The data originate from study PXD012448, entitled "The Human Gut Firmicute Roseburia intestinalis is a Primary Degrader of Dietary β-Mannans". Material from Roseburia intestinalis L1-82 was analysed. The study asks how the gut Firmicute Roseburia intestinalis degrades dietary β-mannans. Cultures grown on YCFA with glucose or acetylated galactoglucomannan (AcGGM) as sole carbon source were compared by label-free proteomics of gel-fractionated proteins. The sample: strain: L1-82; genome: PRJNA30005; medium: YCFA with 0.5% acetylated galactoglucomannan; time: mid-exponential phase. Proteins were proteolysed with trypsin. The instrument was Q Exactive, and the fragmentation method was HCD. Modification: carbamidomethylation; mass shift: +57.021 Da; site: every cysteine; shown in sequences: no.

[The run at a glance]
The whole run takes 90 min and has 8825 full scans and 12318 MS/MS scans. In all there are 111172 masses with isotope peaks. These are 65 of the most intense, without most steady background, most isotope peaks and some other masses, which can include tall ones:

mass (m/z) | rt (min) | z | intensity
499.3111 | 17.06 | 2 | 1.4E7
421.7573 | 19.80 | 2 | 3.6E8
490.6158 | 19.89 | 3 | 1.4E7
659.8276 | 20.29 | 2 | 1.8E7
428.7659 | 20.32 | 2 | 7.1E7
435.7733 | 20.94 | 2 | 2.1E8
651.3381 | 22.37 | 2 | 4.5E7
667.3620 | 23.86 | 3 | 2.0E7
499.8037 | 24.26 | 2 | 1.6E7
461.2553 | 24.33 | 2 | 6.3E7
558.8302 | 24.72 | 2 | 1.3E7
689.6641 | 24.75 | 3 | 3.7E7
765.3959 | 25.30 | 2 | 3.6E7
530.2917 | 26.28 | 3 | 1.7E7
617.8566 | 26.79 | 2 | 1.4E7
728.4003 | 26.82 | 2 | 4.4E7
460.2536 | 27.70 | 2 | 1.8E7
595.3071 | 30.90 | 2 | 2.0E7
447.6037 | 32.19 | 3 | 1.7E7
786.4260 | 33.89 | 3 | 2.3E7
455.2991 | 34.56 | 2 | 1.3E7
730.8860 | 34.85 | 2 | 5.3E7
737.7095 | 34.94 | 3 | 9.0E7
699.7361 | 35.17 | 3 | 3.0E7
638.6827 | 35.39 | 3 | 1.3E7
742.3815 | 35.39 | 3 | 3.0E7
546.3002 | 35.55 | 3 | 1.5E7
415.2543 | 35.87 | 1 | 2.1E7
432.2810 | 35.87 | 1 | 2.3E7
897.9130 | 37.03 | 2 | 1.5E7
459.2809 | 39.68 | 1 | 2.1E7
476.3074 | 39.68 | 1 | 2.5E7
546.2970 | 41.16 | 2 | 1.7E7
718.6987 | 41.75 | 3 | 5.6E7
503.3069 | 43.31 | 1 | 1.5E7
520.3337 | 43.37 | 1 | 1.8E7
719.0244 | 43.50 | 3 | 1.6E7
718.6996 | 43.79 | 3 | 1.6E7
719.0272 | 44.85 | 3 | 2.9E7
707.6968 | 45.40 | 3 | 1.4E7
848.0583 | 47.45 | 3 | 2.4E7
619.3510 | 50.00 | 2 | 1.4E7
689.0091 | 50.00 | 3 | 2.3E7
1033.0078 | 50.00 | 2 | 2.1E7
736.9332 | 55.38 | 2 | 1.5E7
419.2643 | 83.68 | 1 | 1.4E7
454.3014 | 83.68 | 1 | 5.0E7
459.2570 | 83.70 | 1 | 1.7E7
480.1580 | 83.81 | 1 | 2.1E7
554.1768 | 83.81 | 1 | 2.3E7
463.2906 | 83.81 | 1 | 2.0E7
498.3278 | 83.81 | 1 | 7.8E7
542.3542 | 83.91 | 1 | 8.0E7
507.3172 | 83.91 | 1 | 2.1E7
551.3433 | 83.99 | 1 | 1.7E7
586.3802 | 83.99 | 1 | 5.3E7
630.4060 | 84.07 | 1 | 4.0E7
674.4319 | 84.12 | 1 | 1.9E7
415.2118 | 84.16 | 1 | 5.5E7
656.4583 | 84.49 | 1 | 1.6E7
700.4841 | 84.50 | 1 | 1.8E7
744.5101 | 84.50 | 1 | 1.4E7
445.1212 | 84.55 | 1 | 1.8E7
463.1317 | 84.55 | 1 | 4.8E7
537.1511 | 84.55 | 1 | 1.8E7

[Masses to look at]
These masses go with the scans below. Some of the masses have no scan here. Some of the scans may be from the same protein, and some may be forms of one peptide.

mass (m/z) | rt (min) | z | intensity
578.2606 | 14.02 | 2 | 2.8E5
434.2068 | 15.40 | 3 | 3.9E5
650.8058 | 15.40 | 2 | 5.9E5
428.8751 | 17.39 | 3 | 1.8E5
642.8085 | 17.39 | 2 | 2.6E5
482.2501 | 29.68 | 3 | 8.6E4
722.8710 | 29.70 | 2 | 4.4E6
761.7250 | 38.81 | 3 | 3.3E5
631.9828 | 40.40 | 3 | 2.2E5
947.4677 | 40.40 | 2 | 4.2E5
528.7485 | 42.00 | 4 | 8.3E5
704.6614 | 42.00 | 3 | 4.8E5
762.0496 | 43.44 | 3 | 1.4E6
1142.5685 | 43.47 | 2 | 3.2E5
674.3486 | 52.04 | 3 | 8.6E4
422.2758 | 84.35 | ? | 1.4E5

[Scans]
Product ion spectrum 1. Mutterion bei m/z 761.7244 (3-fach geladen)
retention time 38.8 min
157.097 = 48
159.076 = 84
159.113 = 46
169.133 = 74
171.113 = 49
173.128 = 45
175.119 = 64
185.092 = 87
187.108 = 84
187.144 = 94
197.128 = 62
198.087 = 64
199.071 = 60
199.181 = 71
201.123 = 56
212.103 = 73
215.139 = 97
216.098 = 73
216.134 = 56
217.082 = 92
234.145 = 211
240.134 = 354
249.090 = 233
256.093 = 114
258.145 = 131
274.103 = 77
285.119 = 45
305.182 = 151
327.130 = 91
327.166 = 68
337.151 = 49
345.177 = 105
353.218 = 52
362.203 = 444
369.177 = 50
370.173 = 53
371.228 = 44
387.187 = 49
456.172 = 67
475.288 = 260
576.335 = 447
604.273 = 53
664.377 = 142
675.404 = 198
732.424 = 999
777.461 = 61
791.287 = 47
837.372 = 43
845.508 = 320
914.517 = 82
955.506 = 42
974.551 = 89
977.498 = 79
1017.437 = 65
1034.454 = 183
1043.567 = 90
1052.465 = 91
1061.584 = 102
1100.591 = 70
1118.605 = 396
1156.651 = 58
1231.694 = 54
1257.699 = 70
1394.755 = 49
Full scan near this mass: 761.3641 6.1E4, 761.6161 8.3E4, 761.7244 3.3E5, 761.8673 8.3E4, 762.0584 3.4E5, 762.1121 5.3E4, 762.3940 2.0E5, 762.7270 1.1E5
Ranking:
1. ASVSGGYTNGGTIGSELGVTLGASK 0.99
Source protein: Uncharacterized protein (RIL182_02464, C7GH51)
Fragment ions: int. GV (157.10) | b2 (159.08) | int. SV-CO (159.11) | int. IG (171.11) | int. VT-CO (173.13) | int. SV (187.11) | int. TI-CO (187.14) | int. TI-H2O (197.13) | int. TN-H2O (198.09) | int. SE-H2O (199.07) | int. VT (201.12) | int. TI (215.14) | int. TN (216.10) | y2-H2O (216.13) | int. SE (217.08) | y2 (234.15) | b3-H2O (240.13) | int. GSE-H2O (256.09) | b3 (258.15) | int. GSE (274.10) | y3 (305.18) | b4-H2O (327.17) | b4 (345.18) | y4 (362.20) | int. LGVT (371.23) | int. IGSE (387.19) | y5 (475.29) | y6 (576.34) | b7-H2O (604.27) | y7 (675.40) | y8 (732.42) | b9 (837.37) | y9 (845.51) | y10 (974.55) | b12-H2O (1034.45) | y11-H2O (1043.57) | b12 (1052.47) | y11 (1061.58) | y12-H2O (1100.59) | y12 (1118.61) | y13 (1231.69)
Probably mixed in: M(+15.99)TSPNDEPVM(+15.99)NTAEVHTIEHLGATFLR (4+), giving y1 (175.12) | b2 (249.09) | y6 (664.38) | y7 (777.46) | b7 (791.29) | y8 (914.52) | y10 (1156.65) | y11 (1257.70) | y12 (1394.76)

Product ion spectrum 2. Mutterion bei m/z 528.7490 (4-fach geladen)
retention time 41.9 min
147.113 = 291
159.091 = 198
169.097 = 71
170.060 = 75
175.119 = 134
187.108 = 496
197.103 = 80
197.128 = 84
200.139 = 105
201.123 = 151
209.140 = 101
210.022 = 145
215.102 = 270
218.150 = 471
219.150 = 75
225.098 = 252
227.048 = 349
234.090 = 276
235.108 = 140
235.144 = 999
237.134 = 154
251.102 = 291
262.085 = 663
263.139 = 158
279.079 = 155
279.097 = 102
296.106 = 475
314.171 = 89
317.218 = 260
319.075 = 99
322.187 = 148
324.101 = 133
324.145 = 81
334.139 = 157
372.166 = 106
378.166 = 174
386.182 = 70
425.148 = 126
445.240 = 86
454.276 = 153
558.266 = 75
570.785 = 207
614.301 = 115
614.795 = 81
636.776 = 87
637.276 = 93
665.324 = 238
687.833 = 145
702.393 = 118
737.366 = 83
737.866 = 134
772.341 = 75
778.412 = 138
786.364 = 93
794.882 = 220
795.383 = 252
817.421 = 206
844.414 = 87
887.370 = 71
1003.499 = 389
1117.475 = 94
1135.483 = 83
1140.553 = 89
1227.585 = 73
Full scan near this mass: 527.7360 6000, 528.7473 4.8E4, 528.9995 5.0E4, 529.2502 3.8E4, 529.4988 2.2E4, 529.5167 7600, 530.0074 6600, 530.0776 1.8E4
Ranking:
1. TCYVDVFSHWDFTHVAK 0.99
Source protein: Uncharacterized protein (RIL182_02464, C7GH51)
Fragment ions: y1 (147.11) | imm(W) (159.09) | y2-H2O (200.14) | y2-NH3 (201.12) | y2 (218.15) | a2 (234.09) | b2 (262.09) | int. VDV (314.17) | y3 (317.22) | int. FSH (372.17) | int. YVD (378.17) | int. FTH (386.18) | b3 (425.15) | y4 (454.28) | y9(2+) (570.79) | y10(2+) (614.30) | y11(2+) (687.83) | y6 (702.39) | y12(2+) (737.37) | y12(2+)+i (737.87) | y13-NH3(2+) (786.36) | y13(2+) (794.88) | y13(2+)+i (795.38) | y7 (817.42) | y14(2+) (844.41) | y8 (1003.50) | y9 (1140.55) | y10 (1227.59)

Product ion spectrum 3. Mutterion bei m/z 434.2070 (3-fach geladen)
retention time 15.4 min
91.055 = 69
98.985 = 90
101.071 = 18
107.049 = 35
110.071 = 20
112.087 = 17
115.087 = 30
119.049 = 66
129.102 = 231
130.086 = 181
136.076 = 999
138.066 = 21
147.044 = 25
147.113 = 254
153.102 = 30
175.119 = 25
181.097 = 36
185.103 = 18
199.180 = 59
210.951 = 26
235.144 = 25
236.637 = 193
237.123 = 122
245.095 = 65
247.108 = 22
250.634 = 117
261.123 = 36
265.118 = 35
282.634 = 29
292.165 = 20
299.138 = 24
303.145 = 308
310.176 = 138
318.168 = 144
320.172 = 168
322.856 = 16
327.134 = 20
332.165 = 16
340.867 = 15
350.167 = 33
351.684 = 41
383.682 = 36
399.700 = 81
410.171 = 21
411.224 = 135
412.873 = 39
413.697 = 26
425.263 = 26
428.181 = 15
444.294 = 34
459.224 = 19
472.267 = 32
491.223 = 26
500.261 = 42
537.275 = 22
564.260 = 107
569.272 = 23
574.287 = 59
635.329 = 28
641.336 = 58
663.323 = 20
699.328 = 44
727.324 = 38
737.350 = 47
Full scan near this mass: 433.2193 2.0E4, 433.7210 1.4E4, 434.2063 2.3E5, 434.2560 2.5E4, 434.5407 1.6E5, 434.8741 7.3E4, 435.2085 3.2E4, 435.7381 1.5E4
Ranking:
1. YRPM(+15.99)YYTYK 0.99
Source protein: Uncharacterized protein (RIL182_02464, C7GH51)
Fragment ions: imm(R-NH3) (112.09) | y1-H2O (129.10) | y1-NH3 (130.09) | imm(Y) (136.08) | y1 (147.11) | int. YT-CO (237.12) | int. PM(+15.99) (245.10) | int. YT-H2O (247.11) | int. YT (265.12) | b4(2+) (282.63) | y2-H2O (292.17) | int. YY-CO (299.14) | b2-NH3 (303.15) | y2 (310.18) | b2 (320.17) | int. YY (327.13) | int. YYT-H2O (410.17) | y3 (411.22) | precursor-CH4SO(3+) (412.87) | int. YYT (428.18) | y7-CH4SO(2+) (459.22) | y7(2+) (491.22) | b4-CH4SO (500.26) | y8-CH4SO(2+) (537.28) | b4 (564.26) | y8(2+) (569.27) | y4 (574.29) | b5-CH4SO (663.32) | a5 (699.33) | b5 (727.32) | y5 (737.35)

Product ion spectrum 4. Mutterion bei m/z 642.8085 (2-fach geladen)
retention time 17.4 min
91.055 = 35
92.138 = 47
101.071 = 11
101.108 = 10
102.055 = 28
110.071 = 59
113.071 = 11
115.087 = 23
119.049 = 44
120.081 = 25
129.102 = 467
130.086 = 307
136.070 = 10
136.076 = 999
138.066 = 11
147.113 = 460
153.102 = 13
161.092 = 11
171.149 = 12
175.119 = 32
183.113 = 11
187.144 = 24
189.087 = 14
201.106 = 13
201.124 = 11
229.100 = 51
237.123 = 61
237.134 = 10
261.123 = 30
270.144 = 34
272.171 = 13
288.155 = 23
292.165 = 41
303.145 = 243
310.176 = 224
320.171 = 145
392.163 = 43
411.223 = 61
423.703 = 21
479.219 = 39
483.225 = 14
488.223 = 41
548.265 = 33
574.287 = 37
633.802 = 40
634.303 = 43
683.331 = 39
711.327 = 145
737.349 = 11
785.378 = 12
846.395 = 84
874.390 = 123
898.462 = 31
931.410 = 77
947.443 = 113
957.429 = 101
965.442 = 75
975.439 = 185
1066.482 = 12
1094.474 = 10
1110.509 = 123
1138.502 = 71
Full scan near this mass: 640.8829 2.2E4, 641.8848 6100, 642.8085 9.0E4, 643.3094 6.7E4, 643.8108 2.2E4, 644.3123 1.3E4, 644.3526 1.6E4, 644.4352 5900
Compared with scan 3, this peptide measures about 16.00 Da lighter. Recurring here: that scan's b2, y1, y2, y3, y4 and y5. Moved by the same mass, divided by the ion's charge: that scan's b4 to 548.27, b5 to 711.33, y7(2+) to 483.23.
Ranking:
1. YRPMYYTYK 0.99
Source protein: Uncharacterized protein (RIL182_02464, C7GH51)
Fragment ions: imm(K) (101.11) | y1-H2O (129.10) | y1-NH3 (130.09) | imm(Y) (136.08) | y1 (147.11) | int. PM-CO (201.11) | int. PM (229.10) | y2-H2O (292.17) | b2-NH3 (303.15) | y2 (310.18) | b2 (320.17) | int. PMY (392.16) | y3 (411.22) | b7-H2O(2+) (479.22) | y7(2+) (483.23) | b7(2+) (488.22) | b4 (548.27) | y4 (574.29) | precursor-H2O(2+) (633.80) | precursor-H2O(2+)+i (634.30) | a5 (683.33) | b5 (711.33) | y5 (737.35) | a6 (846.40) | b6 (874.39) | a7 (947.44) | b7-H2O (957.43) | y7 (965.44) | b7 (975.44) | a8 (1110.51) | b8 (1138.50)

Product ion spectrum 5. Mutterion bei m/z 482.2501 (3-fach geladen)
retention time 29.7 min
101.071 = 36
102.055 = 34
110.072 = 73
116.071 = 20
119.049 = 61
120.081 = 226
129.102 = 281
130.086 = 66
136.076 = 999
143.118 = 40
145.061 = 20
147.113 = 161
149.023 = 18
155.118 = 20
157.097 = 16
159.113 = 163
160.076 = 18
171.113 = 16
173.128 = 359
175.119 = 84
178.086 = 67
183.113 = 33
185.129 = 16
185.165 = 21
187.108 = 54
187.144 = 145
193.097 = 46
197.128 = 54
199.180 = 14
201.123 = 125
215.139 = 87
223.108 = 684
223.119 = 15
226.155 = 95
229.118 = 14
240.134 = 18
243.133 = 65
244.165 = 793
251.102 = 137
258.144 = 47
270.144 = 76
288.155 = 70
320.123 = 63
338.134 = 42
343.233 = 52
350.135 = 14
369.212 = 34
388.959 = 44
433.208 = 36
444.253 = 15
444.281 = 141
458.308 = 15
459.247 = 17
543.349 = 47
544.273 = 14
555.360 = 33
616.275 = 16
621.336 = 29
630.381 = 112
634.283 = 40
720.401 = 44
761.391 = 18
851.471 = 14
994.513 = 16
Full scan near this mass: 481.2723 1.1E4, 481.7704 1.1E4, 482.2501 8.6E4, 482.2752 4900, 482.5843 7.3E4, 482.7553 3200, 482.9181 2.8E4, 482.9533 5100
Ranking:
1. SYSLGSGYSVTVPK 0.99
Source protein: Uncharacterized protein (RIL182_02464, C7GH51)
Fragment ions: y1-H2O (129.10) | y1-NH3 (130.09) | imm(Y) (136.08) | int. LG-CO (143.12) | int. GS (145.06) | y1 (147.11) | int. SV-CO (159.11) | int. LG (171.11) | int. SL-CO (173.13) | int. SL-H2O (183.11) | int. SV (187.11) | int. VP (197.13) | int. SL (201.12) | a2 (223.11) | y2-H2O (226.16) | int. SLG-H2O (240.13) | y2 (244.17) | b2 (251.10) | int. SLG (258.14) | int. SVT-H2O (270.14) | int. SVT (288.16) | b3-H2O (320.12) | b3 (338.13) | y3 (343.23) | b4-H2O (433.21) | y4 (444.28) | y5 (543.35) | y6 (630.38) | b7-H2O (634.28) | y10 (994.51)

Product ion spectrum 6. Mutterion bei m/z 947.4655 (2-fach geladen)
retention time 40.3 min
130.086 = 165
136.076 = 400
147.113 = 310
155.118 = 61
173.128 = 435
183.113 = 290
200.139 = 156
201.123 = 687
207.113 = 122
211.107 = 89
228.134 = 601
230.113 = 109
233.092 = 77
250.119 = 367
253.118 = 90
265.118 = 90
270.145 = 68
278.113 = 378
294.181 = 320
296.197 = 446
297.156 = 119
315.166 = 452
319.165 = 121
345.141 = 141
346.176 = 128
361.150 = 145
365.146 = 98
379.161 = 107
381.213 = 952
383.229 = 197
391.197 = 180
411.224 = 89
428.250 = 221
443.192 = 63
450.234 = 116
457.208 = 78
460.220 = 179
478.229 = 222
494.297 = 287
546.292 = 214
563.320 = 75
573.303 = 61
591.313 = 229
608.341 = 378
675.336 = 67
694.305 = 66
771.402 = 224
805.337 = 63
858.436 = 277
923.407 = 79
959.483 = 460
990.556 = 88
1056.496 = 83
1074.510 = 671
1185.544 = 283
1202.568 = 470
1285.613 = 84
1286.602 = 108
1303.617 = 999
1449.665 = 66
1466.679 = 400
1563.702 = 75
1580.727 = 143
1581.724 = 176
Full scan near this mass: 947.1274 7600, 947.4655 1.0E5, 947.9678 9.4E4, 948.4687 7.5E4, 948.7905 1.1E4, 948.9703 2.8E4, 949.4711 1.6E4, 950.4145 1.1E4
Ranking:
1. LSLNYTQDTSYNISFK 0.99
Source protein: Uncharacterized protein (RIL182_02464, C7GH51)
Fragment ions: y1-NH3 (130.09) | imm(Y) (136.08) | y1 (147.11) | a2 (173.13) | b2-H2O (183.11) | int. LN-CO (200.14) | b2 (201.12) | int. LN (228.13) | int. TQ (230.11) | int. NY-CO (250.12) | int. YT (265.12) | int. NY (278.11) | y2 (294.18) | b3-H2O (296.20) | int. SLN-H2O (297.16) | int. SLN (315.17) | int. TQD (345.14) | int. NYT-H2O (361.15) | int. SYN (365.15) | int. NYT (379.16) | y3 (381.21) | int. LNY (391.20) | b4-NH3 (411.22) | b4 (428.25) | int. SLNY (478.23) | y4 (494.30) | a5 (563.32) | b5-H2O (573.30) | b5 (591.31) | y5 (608.34) | b6-NH3 (675.34) | y6 (771.40) | y7 (858.44) | y8 (959.48) | y9-H2O (1056.50) | y9 (1074.51) | y10-NH3 (1185.54) | y10 (1202.57) | y11-H2O (1285.61) | y11 (1303.62) | y12-NH3 (1449.67) | y12 (1466.68) | y13-NH3 (1563.70) | y13 (1580.73) | y13+i (1581.72)

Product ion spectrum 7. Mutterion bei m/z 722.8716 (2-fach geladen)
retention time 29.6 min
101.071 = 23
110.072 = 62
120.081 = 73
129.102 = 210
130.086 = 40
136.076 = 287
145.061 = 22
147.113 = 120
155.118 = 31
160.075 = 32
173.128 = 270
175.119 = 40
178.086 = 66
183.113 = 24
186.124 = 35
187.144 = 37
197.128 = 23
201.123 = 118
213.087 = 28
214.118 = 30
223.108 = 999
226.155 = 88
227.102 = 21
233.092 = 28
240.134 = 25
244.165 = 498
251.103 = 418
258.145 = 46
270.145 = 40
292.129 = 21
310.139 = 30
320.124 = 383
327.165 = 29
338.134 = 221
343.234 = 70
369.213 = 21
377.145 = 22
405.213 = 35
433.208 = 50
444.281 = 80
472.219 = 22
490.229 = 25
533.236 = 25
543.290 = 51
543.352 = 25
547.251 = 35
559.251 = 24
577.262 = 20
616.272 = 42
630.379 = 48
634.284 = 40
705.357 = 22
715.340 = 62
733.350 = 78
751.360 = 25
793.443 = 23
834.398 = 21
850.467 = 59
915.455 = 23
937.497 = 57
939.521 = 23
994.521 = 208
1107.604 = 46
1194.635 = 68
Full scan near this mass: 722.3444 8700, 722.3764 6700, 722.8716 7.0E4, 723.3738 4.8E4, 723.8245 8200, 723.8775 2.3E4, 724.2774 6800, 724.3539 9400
Same neutral mass as scan 5, at another charge and at about the same time. The peaks in common include that scan's b3, y1, y2, y3, y4, y5, y6 and y10.
Ranking:
1. SYSLGSGYSVTVPK 0.99
Source protein: Uncharacterized protein (RIL182_02464, C7GH51)
Fragment ions: y1-H2O (129.10) | y1-NH3 (130.09) | imm(Y) (136.08) | int. GS (145.06) | y1 (147.11) | int. SL-CO (173.13) | int. SL-H2O (183.11) | int. VP (197.13) | int. SL (201.12) | a2 (223.11) | y2-H2O (226.16) | b2-H2O (233.09) | int. SLG-H2O (240.13) | y2 (244.17) | b2 (251.10) | int. SLG (258.15) | a3 (310.14) | b3-H2O (320.12) | b3 (338.13) | y3 (343.23) | b4-H2O (433.21) | y4 (444.28) | b5-H2O (490.23) | y5 (543.35) | b6-H2O (577.26) | y6 (630.38) | b7-H2O (634.28) | y7 (793.44) | y8 (850.47) | y9 (937.50) | y10 (994.52) | y11 (1107.60) | y12 (1194.64)

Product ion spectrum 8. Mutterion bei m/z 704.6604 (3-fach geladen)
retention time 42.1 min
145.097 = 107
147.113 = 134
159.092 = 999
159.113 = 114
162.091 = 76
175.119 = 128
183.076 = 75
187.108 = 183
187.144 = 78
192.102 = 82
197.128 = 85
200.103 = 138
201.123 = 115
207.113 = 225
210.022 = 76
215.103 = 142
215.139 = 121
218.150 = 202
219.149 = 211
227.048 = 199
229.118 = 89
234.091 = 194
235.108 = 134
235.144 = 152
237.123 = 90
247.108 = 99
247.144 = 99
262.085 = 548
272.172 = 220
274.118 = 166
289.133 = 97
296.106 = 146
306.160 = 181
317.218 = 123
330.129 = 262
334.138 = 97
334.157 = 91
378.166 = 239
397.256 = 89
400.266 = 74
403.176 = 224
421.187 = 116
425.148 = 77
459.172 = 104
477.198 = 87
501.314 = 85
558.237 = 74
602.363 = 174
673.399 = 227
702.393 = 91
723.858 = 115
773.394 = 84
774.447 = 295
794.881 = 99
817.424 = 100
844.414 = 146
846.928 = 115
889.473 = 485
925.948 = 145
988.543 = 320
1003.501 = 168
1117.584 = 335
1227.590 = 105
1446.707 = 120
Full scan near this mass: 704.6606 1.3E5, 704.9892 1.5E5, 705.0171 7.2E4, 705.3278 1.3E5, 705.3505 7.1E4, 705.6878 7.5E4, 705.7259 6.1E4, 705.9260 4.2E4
Same neutral mass as scan 2, at another charge and at about the same time. Recurring here: that scan's y2, y3, y6, y7, y8, y10, y13(2+) and y14(2+).
Ranking:
1. TCYVDVFSHWDFTHVAK 0.99
Source protein: Uncharacterized protein (RIL182_02464, C7GH51)
Fragment ions: y1 (147.11) | imm(W) (159.09) | y3(2+) (159.11) | y2-NH3 (201.12) | y2 (218.15) | a2 (234.09) | b2 (262.09) | y3 (317.22) | int. YVD (378.17) | b3 (425.15) | y6 (702.39) | y13(2+) (794.88) | y7 (817.42) | y14(2+) (844.41) | y15(2+) (925.95) | y8 (1003.50) | y10 (1227.59)

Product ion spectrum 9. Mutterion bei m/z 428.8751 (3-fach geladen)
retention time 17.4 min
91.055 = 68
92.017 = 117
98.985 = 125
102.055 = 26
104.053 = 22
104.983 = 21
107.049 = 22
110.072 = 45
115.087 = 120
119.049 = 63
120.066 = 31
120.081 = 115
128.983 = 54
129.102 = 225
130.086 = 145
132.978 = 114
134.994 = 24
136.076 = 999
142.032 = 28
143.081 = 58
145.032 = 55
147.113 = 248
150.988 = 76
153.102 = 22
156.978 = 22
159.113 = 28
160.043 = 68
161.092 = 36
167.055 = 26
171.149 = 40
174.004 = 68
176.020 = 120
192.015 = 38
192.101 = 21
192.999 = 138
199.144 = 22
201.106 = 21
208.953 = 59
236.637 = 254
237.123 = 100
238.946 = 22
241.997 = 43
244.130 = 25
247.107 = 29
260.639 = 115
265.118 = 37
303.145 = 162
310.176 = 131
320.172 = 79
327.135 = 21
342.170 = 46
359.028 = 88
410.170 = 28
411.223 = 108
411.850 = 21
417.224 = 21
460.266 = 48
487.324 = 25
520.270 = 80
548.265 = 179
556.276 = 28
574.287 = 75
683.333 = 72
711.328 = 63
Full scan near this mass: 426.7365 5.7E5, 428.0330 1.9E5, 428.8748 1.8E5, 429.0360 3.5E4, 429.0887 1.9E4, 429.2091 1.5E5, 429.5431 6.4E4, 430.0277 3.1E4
The same neutral mass as scan 4, at another charge and at about the same time. Recurring here: scan 4's b2, b4, b5, y1, y2, y3 and y4.
Ranking:
1. YRPMYYTYK 0.99
Source protein: Uncharacterized protein (RIL182_02464, C7GH51)
Fragment ions: imm(M) (104.05) | y1-H2O (129.10) | y1-NH3 (130.09) | imm(Y) (136.08) | y1 (147.11) | int. YT-CO (237.12) | int. YT-H2O (247.11) | int. YT (265.12) | b2-NH3 (303.15) | y2 (310.18) | b2 (320.17) | int. YY (327.14) | y3 (411.22) | b3 (417.22) | a4 (520.27) | b4 (548.27) | y4-H2O (556.28) | y4 (574.29) | a5 (683.33) | b5 (711.33)

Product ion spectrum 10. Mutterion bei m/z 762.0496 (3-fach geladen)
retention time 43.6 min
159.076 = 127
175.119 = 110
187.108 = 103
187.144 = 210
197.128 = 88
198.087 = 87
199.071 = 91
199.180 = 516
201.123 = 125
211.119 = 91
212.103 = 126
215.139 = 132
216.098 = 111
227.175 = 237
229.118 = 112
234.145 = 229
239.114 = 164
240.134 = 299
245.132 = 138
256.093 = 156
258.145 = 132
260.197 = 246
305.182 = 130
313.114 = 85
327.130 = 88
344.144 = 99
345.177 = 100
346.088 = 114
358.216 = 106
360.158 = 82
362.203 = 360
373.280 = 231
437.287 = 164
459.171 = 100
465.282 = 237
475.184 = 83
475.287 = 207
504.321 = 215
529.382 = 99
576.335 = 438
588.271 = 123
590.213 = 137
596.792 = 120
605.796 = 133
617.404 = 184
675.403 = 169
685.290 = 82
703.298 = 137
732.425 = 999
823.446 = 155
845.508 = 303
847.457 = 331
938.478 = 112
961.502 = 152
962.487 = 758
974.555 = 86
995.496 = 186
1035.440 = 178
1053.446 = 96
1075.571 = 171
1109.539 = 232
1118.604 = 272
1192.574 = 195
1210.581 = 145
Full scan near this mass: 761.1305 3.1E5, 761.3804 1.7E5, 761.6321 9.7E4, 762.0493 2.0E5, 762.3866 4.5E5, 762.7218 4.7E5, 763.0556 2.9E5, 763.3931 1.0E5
Against scan 1, this peptide measures about 0.98 Da heavier. Shared peaks include scan 1's y4, y5, y6, y7, y8, y9, y10 and y12. Shifted by that mass: that scan's b12 to 1053.45.
Ranking:
1. ASVSGGYTN(+0.98)GGTIGSELGVTLGASK 0.90
Source protein: Uncharacterized protein (RIL182_02464, C7GH51)
Fragment ions: b2 (159.08) | int. GGT-H2O (198.09) | int. GGT (216.10) | y2 (234.15) | b3-H2O (240.13) | b3 (258.15) | y3 (305.18) | b4 (345.18) | y4 (362.20) | y5 (475.29) | y6 (576.34) | y7 (675.40) | y8 (732.43) | y9 (845.51) | y10 (974.56) | b12-H2O (1035.44) | b12 (1053.45) | y12 (1118.60)

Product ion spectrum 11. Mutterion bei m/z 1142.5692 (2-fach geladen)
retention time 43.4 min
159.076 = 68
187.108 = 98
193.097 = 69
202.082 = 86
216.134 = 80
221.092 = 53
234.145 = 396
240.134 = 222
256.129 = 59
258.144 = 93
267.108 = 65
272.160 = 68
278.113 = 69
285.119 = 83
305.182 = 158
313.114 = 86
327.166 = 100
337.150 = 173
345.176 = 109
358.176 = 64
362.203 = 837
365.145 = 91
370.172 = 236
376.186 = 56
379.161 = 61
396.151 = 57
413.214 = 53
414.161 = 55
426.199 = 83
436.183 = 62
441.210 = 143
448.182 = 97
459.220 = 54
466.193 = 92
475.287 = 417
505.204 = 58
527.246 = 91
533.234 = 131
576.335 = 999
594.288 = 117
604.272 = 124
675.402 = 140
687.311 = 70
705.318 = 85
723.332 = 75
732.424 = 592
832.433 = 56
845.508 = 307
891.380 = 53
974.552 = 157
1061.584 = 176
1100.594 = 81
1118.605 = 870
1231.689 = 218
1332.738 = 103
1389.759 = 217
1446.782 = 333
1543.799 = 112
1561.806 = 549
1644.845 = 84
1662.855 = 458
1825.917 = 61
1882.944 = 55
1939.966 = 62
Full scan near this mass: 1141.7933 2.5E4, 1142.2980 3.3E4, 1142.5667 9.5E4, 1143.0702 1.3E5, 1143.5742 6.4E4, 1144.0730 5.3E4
The same neutral mass as scan 10, in a different charge state and at about the same time. Recurring here: that scan's y4, y5, y6, y7, y8, y9, y10 and y12.
Ranking:
1. ASVSGGYTN(+0.98)GGTIGSELGVTLGASK 0.99
Source protein: Uncharacterized protein (RIL182_02464, C7GH51)
Fragment ions: b2 (159.08) | int. SV (187.11) | int. GY-CO (193.10) | int. SGG (202.08) | y2-H2O (216.13) | int. GY (221.09) | y2 (234.15) | b3-H2O (240.13) | b3 (258.14) | int. GTI (272.16) | int. GGY (278.11) | y3 (305.18) | b4-H2O (327.17) | b4 (345.18) | y4 (362.20) | int. SGGY (365.15) | int. GGYT (379.16) | b6-H2O (441.21) | b6 (459.22) | y5 (475.29) | y6 (576.34) | b7-H2O (604.27) | y7 (675.40) | b8-H2O (705.32) | b8 (723.33) | y8 (732.42) | y9 (845.51) | y10 (974.55) | y11 (1061.58) | y12-H2O (1100.59) | y12 (1118.61) | y13 (1231.69) | y14 (1332.74) | y15 (1389.76) | y16 (1446.78) | y17-H2O (1543.80) | y17 (1561.81) | y18-H2O (1644.85) | y18 (1662.86) | y19 (1825.92) | y20 (1882.94) | y21 (1939.97)

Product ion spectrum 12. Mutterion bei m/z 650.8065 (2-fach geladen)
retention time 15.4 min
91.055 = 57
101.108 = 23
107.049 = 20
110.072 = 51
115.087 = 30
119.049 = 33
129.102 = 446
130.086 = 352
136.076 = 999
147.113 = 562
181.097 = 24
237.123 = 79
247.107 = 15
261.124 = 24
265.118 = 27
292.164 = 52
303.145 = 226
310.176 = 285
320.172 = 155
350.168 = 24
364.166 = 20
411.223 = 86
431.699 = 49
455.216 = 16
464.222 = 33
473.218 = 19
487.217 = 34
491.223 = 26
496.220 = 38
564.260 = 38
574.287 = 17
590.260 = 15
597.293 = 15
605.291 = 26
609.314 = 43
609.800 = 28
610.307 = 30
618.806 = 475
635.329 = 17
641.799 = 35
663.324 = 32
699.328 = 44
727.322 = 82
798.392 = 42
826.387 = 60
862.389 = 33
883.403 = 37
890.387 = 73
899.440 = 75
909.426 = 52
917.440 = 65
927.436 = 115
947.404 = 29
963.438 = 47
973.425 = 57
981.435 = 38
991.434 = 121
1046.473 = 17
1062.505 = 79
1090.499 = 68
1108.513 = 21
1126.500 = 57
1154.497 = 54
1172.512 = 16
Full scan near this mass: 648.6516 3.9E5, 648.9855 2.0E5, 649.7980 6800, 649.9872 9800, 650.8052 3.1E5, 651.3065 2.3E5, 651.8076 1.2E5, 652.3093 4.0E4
Same neutral mass as scan 3, in a different charge state and at about the same time. Shared peaks include scan 3's b2, b4, b5, y1, y2, y3, y4 and y7(2+).
Ranking:
1. YRPM(+15.99)YYTYK 0.99
Source protein: Uncharacterized protein (RIL182_02464, C7GH51)
Fragment ions: imm(K) (101.11) | y1-H2O (129.10) | y1-NH3 (130.09) | imm(Y) (136.08) | y1 (147.11) | int. YT-CO (237.12) | int. YT-H2O (247.11) | int. YT (265.12) | y2-H2O (292.16) | b2-NH3 (303.15) | y2 (310.18) | b2 (320.17) | b5(2+) (364.17) | y3 (411.22) | b7-H2O(2+) (487.22) | y7(2+) (491.22) | b7(2+) (496.22) | b4 (564.26) | y4 (574.29) | precursor-CH4SO(2+) (618.81) | precursor-H2O(2+) (641.80) | b5-CH4SO (663.32) | a5 (699.33) | b5 (727.32) | b6-CH4SO (826.39) | a6 (862.39) | b6 (890.39) | y7-CH4SO (917.44) | b7-CH4SO (927.44) | a7 (963.44) | b7-H2O (973.43) | y7 (981.44) | b7 (991.43) | b8-CH4SO (1090.50) | a8 (1126.50) | b8 (1154.50)

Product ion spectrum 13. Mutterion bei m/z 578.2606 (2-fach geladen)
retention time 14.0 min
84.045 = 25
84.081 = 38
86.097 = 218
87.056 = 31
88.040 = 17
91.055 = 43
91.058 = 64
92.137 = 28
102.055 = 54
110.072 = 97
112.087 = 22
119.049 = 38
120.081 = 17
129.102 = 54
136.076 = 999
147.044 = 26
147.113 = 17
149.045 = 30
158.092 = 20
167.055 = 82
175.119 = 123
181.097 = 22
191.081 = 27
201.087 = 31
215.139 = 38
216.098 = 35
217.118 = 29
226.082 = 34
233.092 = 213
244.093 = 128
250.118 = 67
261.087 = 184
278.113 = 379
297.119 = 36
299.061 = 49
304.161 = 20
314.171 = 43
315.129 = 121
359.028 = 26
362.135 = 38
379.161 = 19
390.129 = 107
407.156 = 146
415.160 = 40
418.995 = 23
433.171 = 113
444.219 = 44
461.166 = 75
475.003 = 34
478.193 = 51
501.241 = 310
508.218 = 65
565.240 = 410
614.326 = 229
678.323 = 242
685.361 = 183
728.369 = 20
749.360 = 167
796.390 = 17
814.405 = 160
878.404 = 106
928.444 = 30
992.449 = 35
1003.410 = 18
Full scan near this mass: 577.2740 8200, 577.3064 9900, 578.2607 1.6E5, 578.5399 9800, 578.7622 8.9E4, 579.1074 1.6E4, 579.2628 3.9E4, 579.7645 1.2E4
Ranking:
1. YNEALGGM(+15.99)ER 0.99
Source protein: Uncharacterized protein (RIL182_02464, C7GH51)
Fragment ions: imm(E-H2O) (84.05) | imm(L/I) (86.10) | imm(N) (87.06) | imm(E) (102.06) | imm(R-NH3) (112.09) | imm(Y) (136.08) | y1-NH3 (158.09) | y1 (175.12) | int. EA (201.09) | int. NE-CO (216.10) | int. NE-H2O (226.08) | int. NE (244.09) | a2 (250.12) | b2-NH3 (261.09) | b2 (278.11) | int. NEA-H2O (297.12) | y2 (304.16) | int. EAL (314.17) | int. NEA (315.13) | a3 (379.16) | b3-NH3 (390.13) | b3 (407.16) | y4-CH4SO (444.22) | b4-NH3 (461.17) | b4 (478.19) | y5-CH4SO (501.24) | y4 (508.22) | y5 (565.24) | y6-CH4SO (614.33) | y6 (678.32) | y7-CH4SO (685.36) | y7 (749.36) | y8-CH4SO (814.41) | y8 (878.40) | y9-CH4SO (928.44) | y9 (992.45)

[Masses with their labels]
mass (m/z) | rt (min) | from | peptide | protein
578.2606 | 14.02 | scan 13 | YNEALGGM(+15.99)ER | Uncharacterized protein (C7GH51)
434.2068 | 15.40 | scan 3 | YRPM(+15.99)YYTYK | Uncharacterized protein (C7GH51)
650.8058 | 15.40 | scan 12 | YRPM(+15.99)YYTYK | Uncharacterized protein (C7GH51)
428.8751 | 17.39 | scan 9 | YRPMYYTYK | Uncharacterized protein (C7GH51)
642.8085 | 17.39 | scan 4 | YRPMYYTYK | Uncharacterized protein (C7GH51)
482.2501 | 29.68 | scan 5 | SYSLGSGYSVTVPK | Uncharacterized protein (C7GH51)
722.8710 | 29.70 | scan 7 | SYSLGSGYSVTVPK | Uncharacterized protein (C7GH51)
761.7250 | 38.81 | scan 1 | ASVSGGYTNGGTIGSELGVTLGASK | Uncharacterized protein (C7GH51)
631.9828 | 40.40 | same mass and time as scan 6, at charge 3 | LSLNYTQDTSYNISFK | Uncharacterized protein (C7GH51)
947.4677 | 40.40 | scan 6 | LSLNYTQDTSYNISFK | Uncharacterized protein (C7GH51)
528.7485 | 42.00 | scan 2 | TCYVDVFSHWDFTHVAK | Uncharacterized protein (C7GH51)
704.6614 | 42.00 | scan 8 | TCYVDVFSHWDFTHVAK | Uncharacterized protein (C7GH51)
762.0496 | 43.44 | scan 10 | ASVSGGYTN(+0.98)GGTIGSELGVTLGASK | Uncharacterized protein (C7GH51)
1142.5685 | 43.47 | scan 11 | ASVSGGYTN(+0.98)GGTIGSELGVTLGASK | Uncharacterized protein (C7GH51)
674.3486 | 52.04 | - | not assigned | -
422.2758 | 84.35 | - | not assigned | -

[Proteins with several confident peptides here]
- Scans 1, 2, 3, 4, 5, 6, 7, 8, 9, 10, 11, 12 and 13: 6 peptides of Uncharacterized protein (RIL182_02464, C7GH51). These scans cover residues 92-146, 154-162, 172-181 and 188-204 of its 204 residues.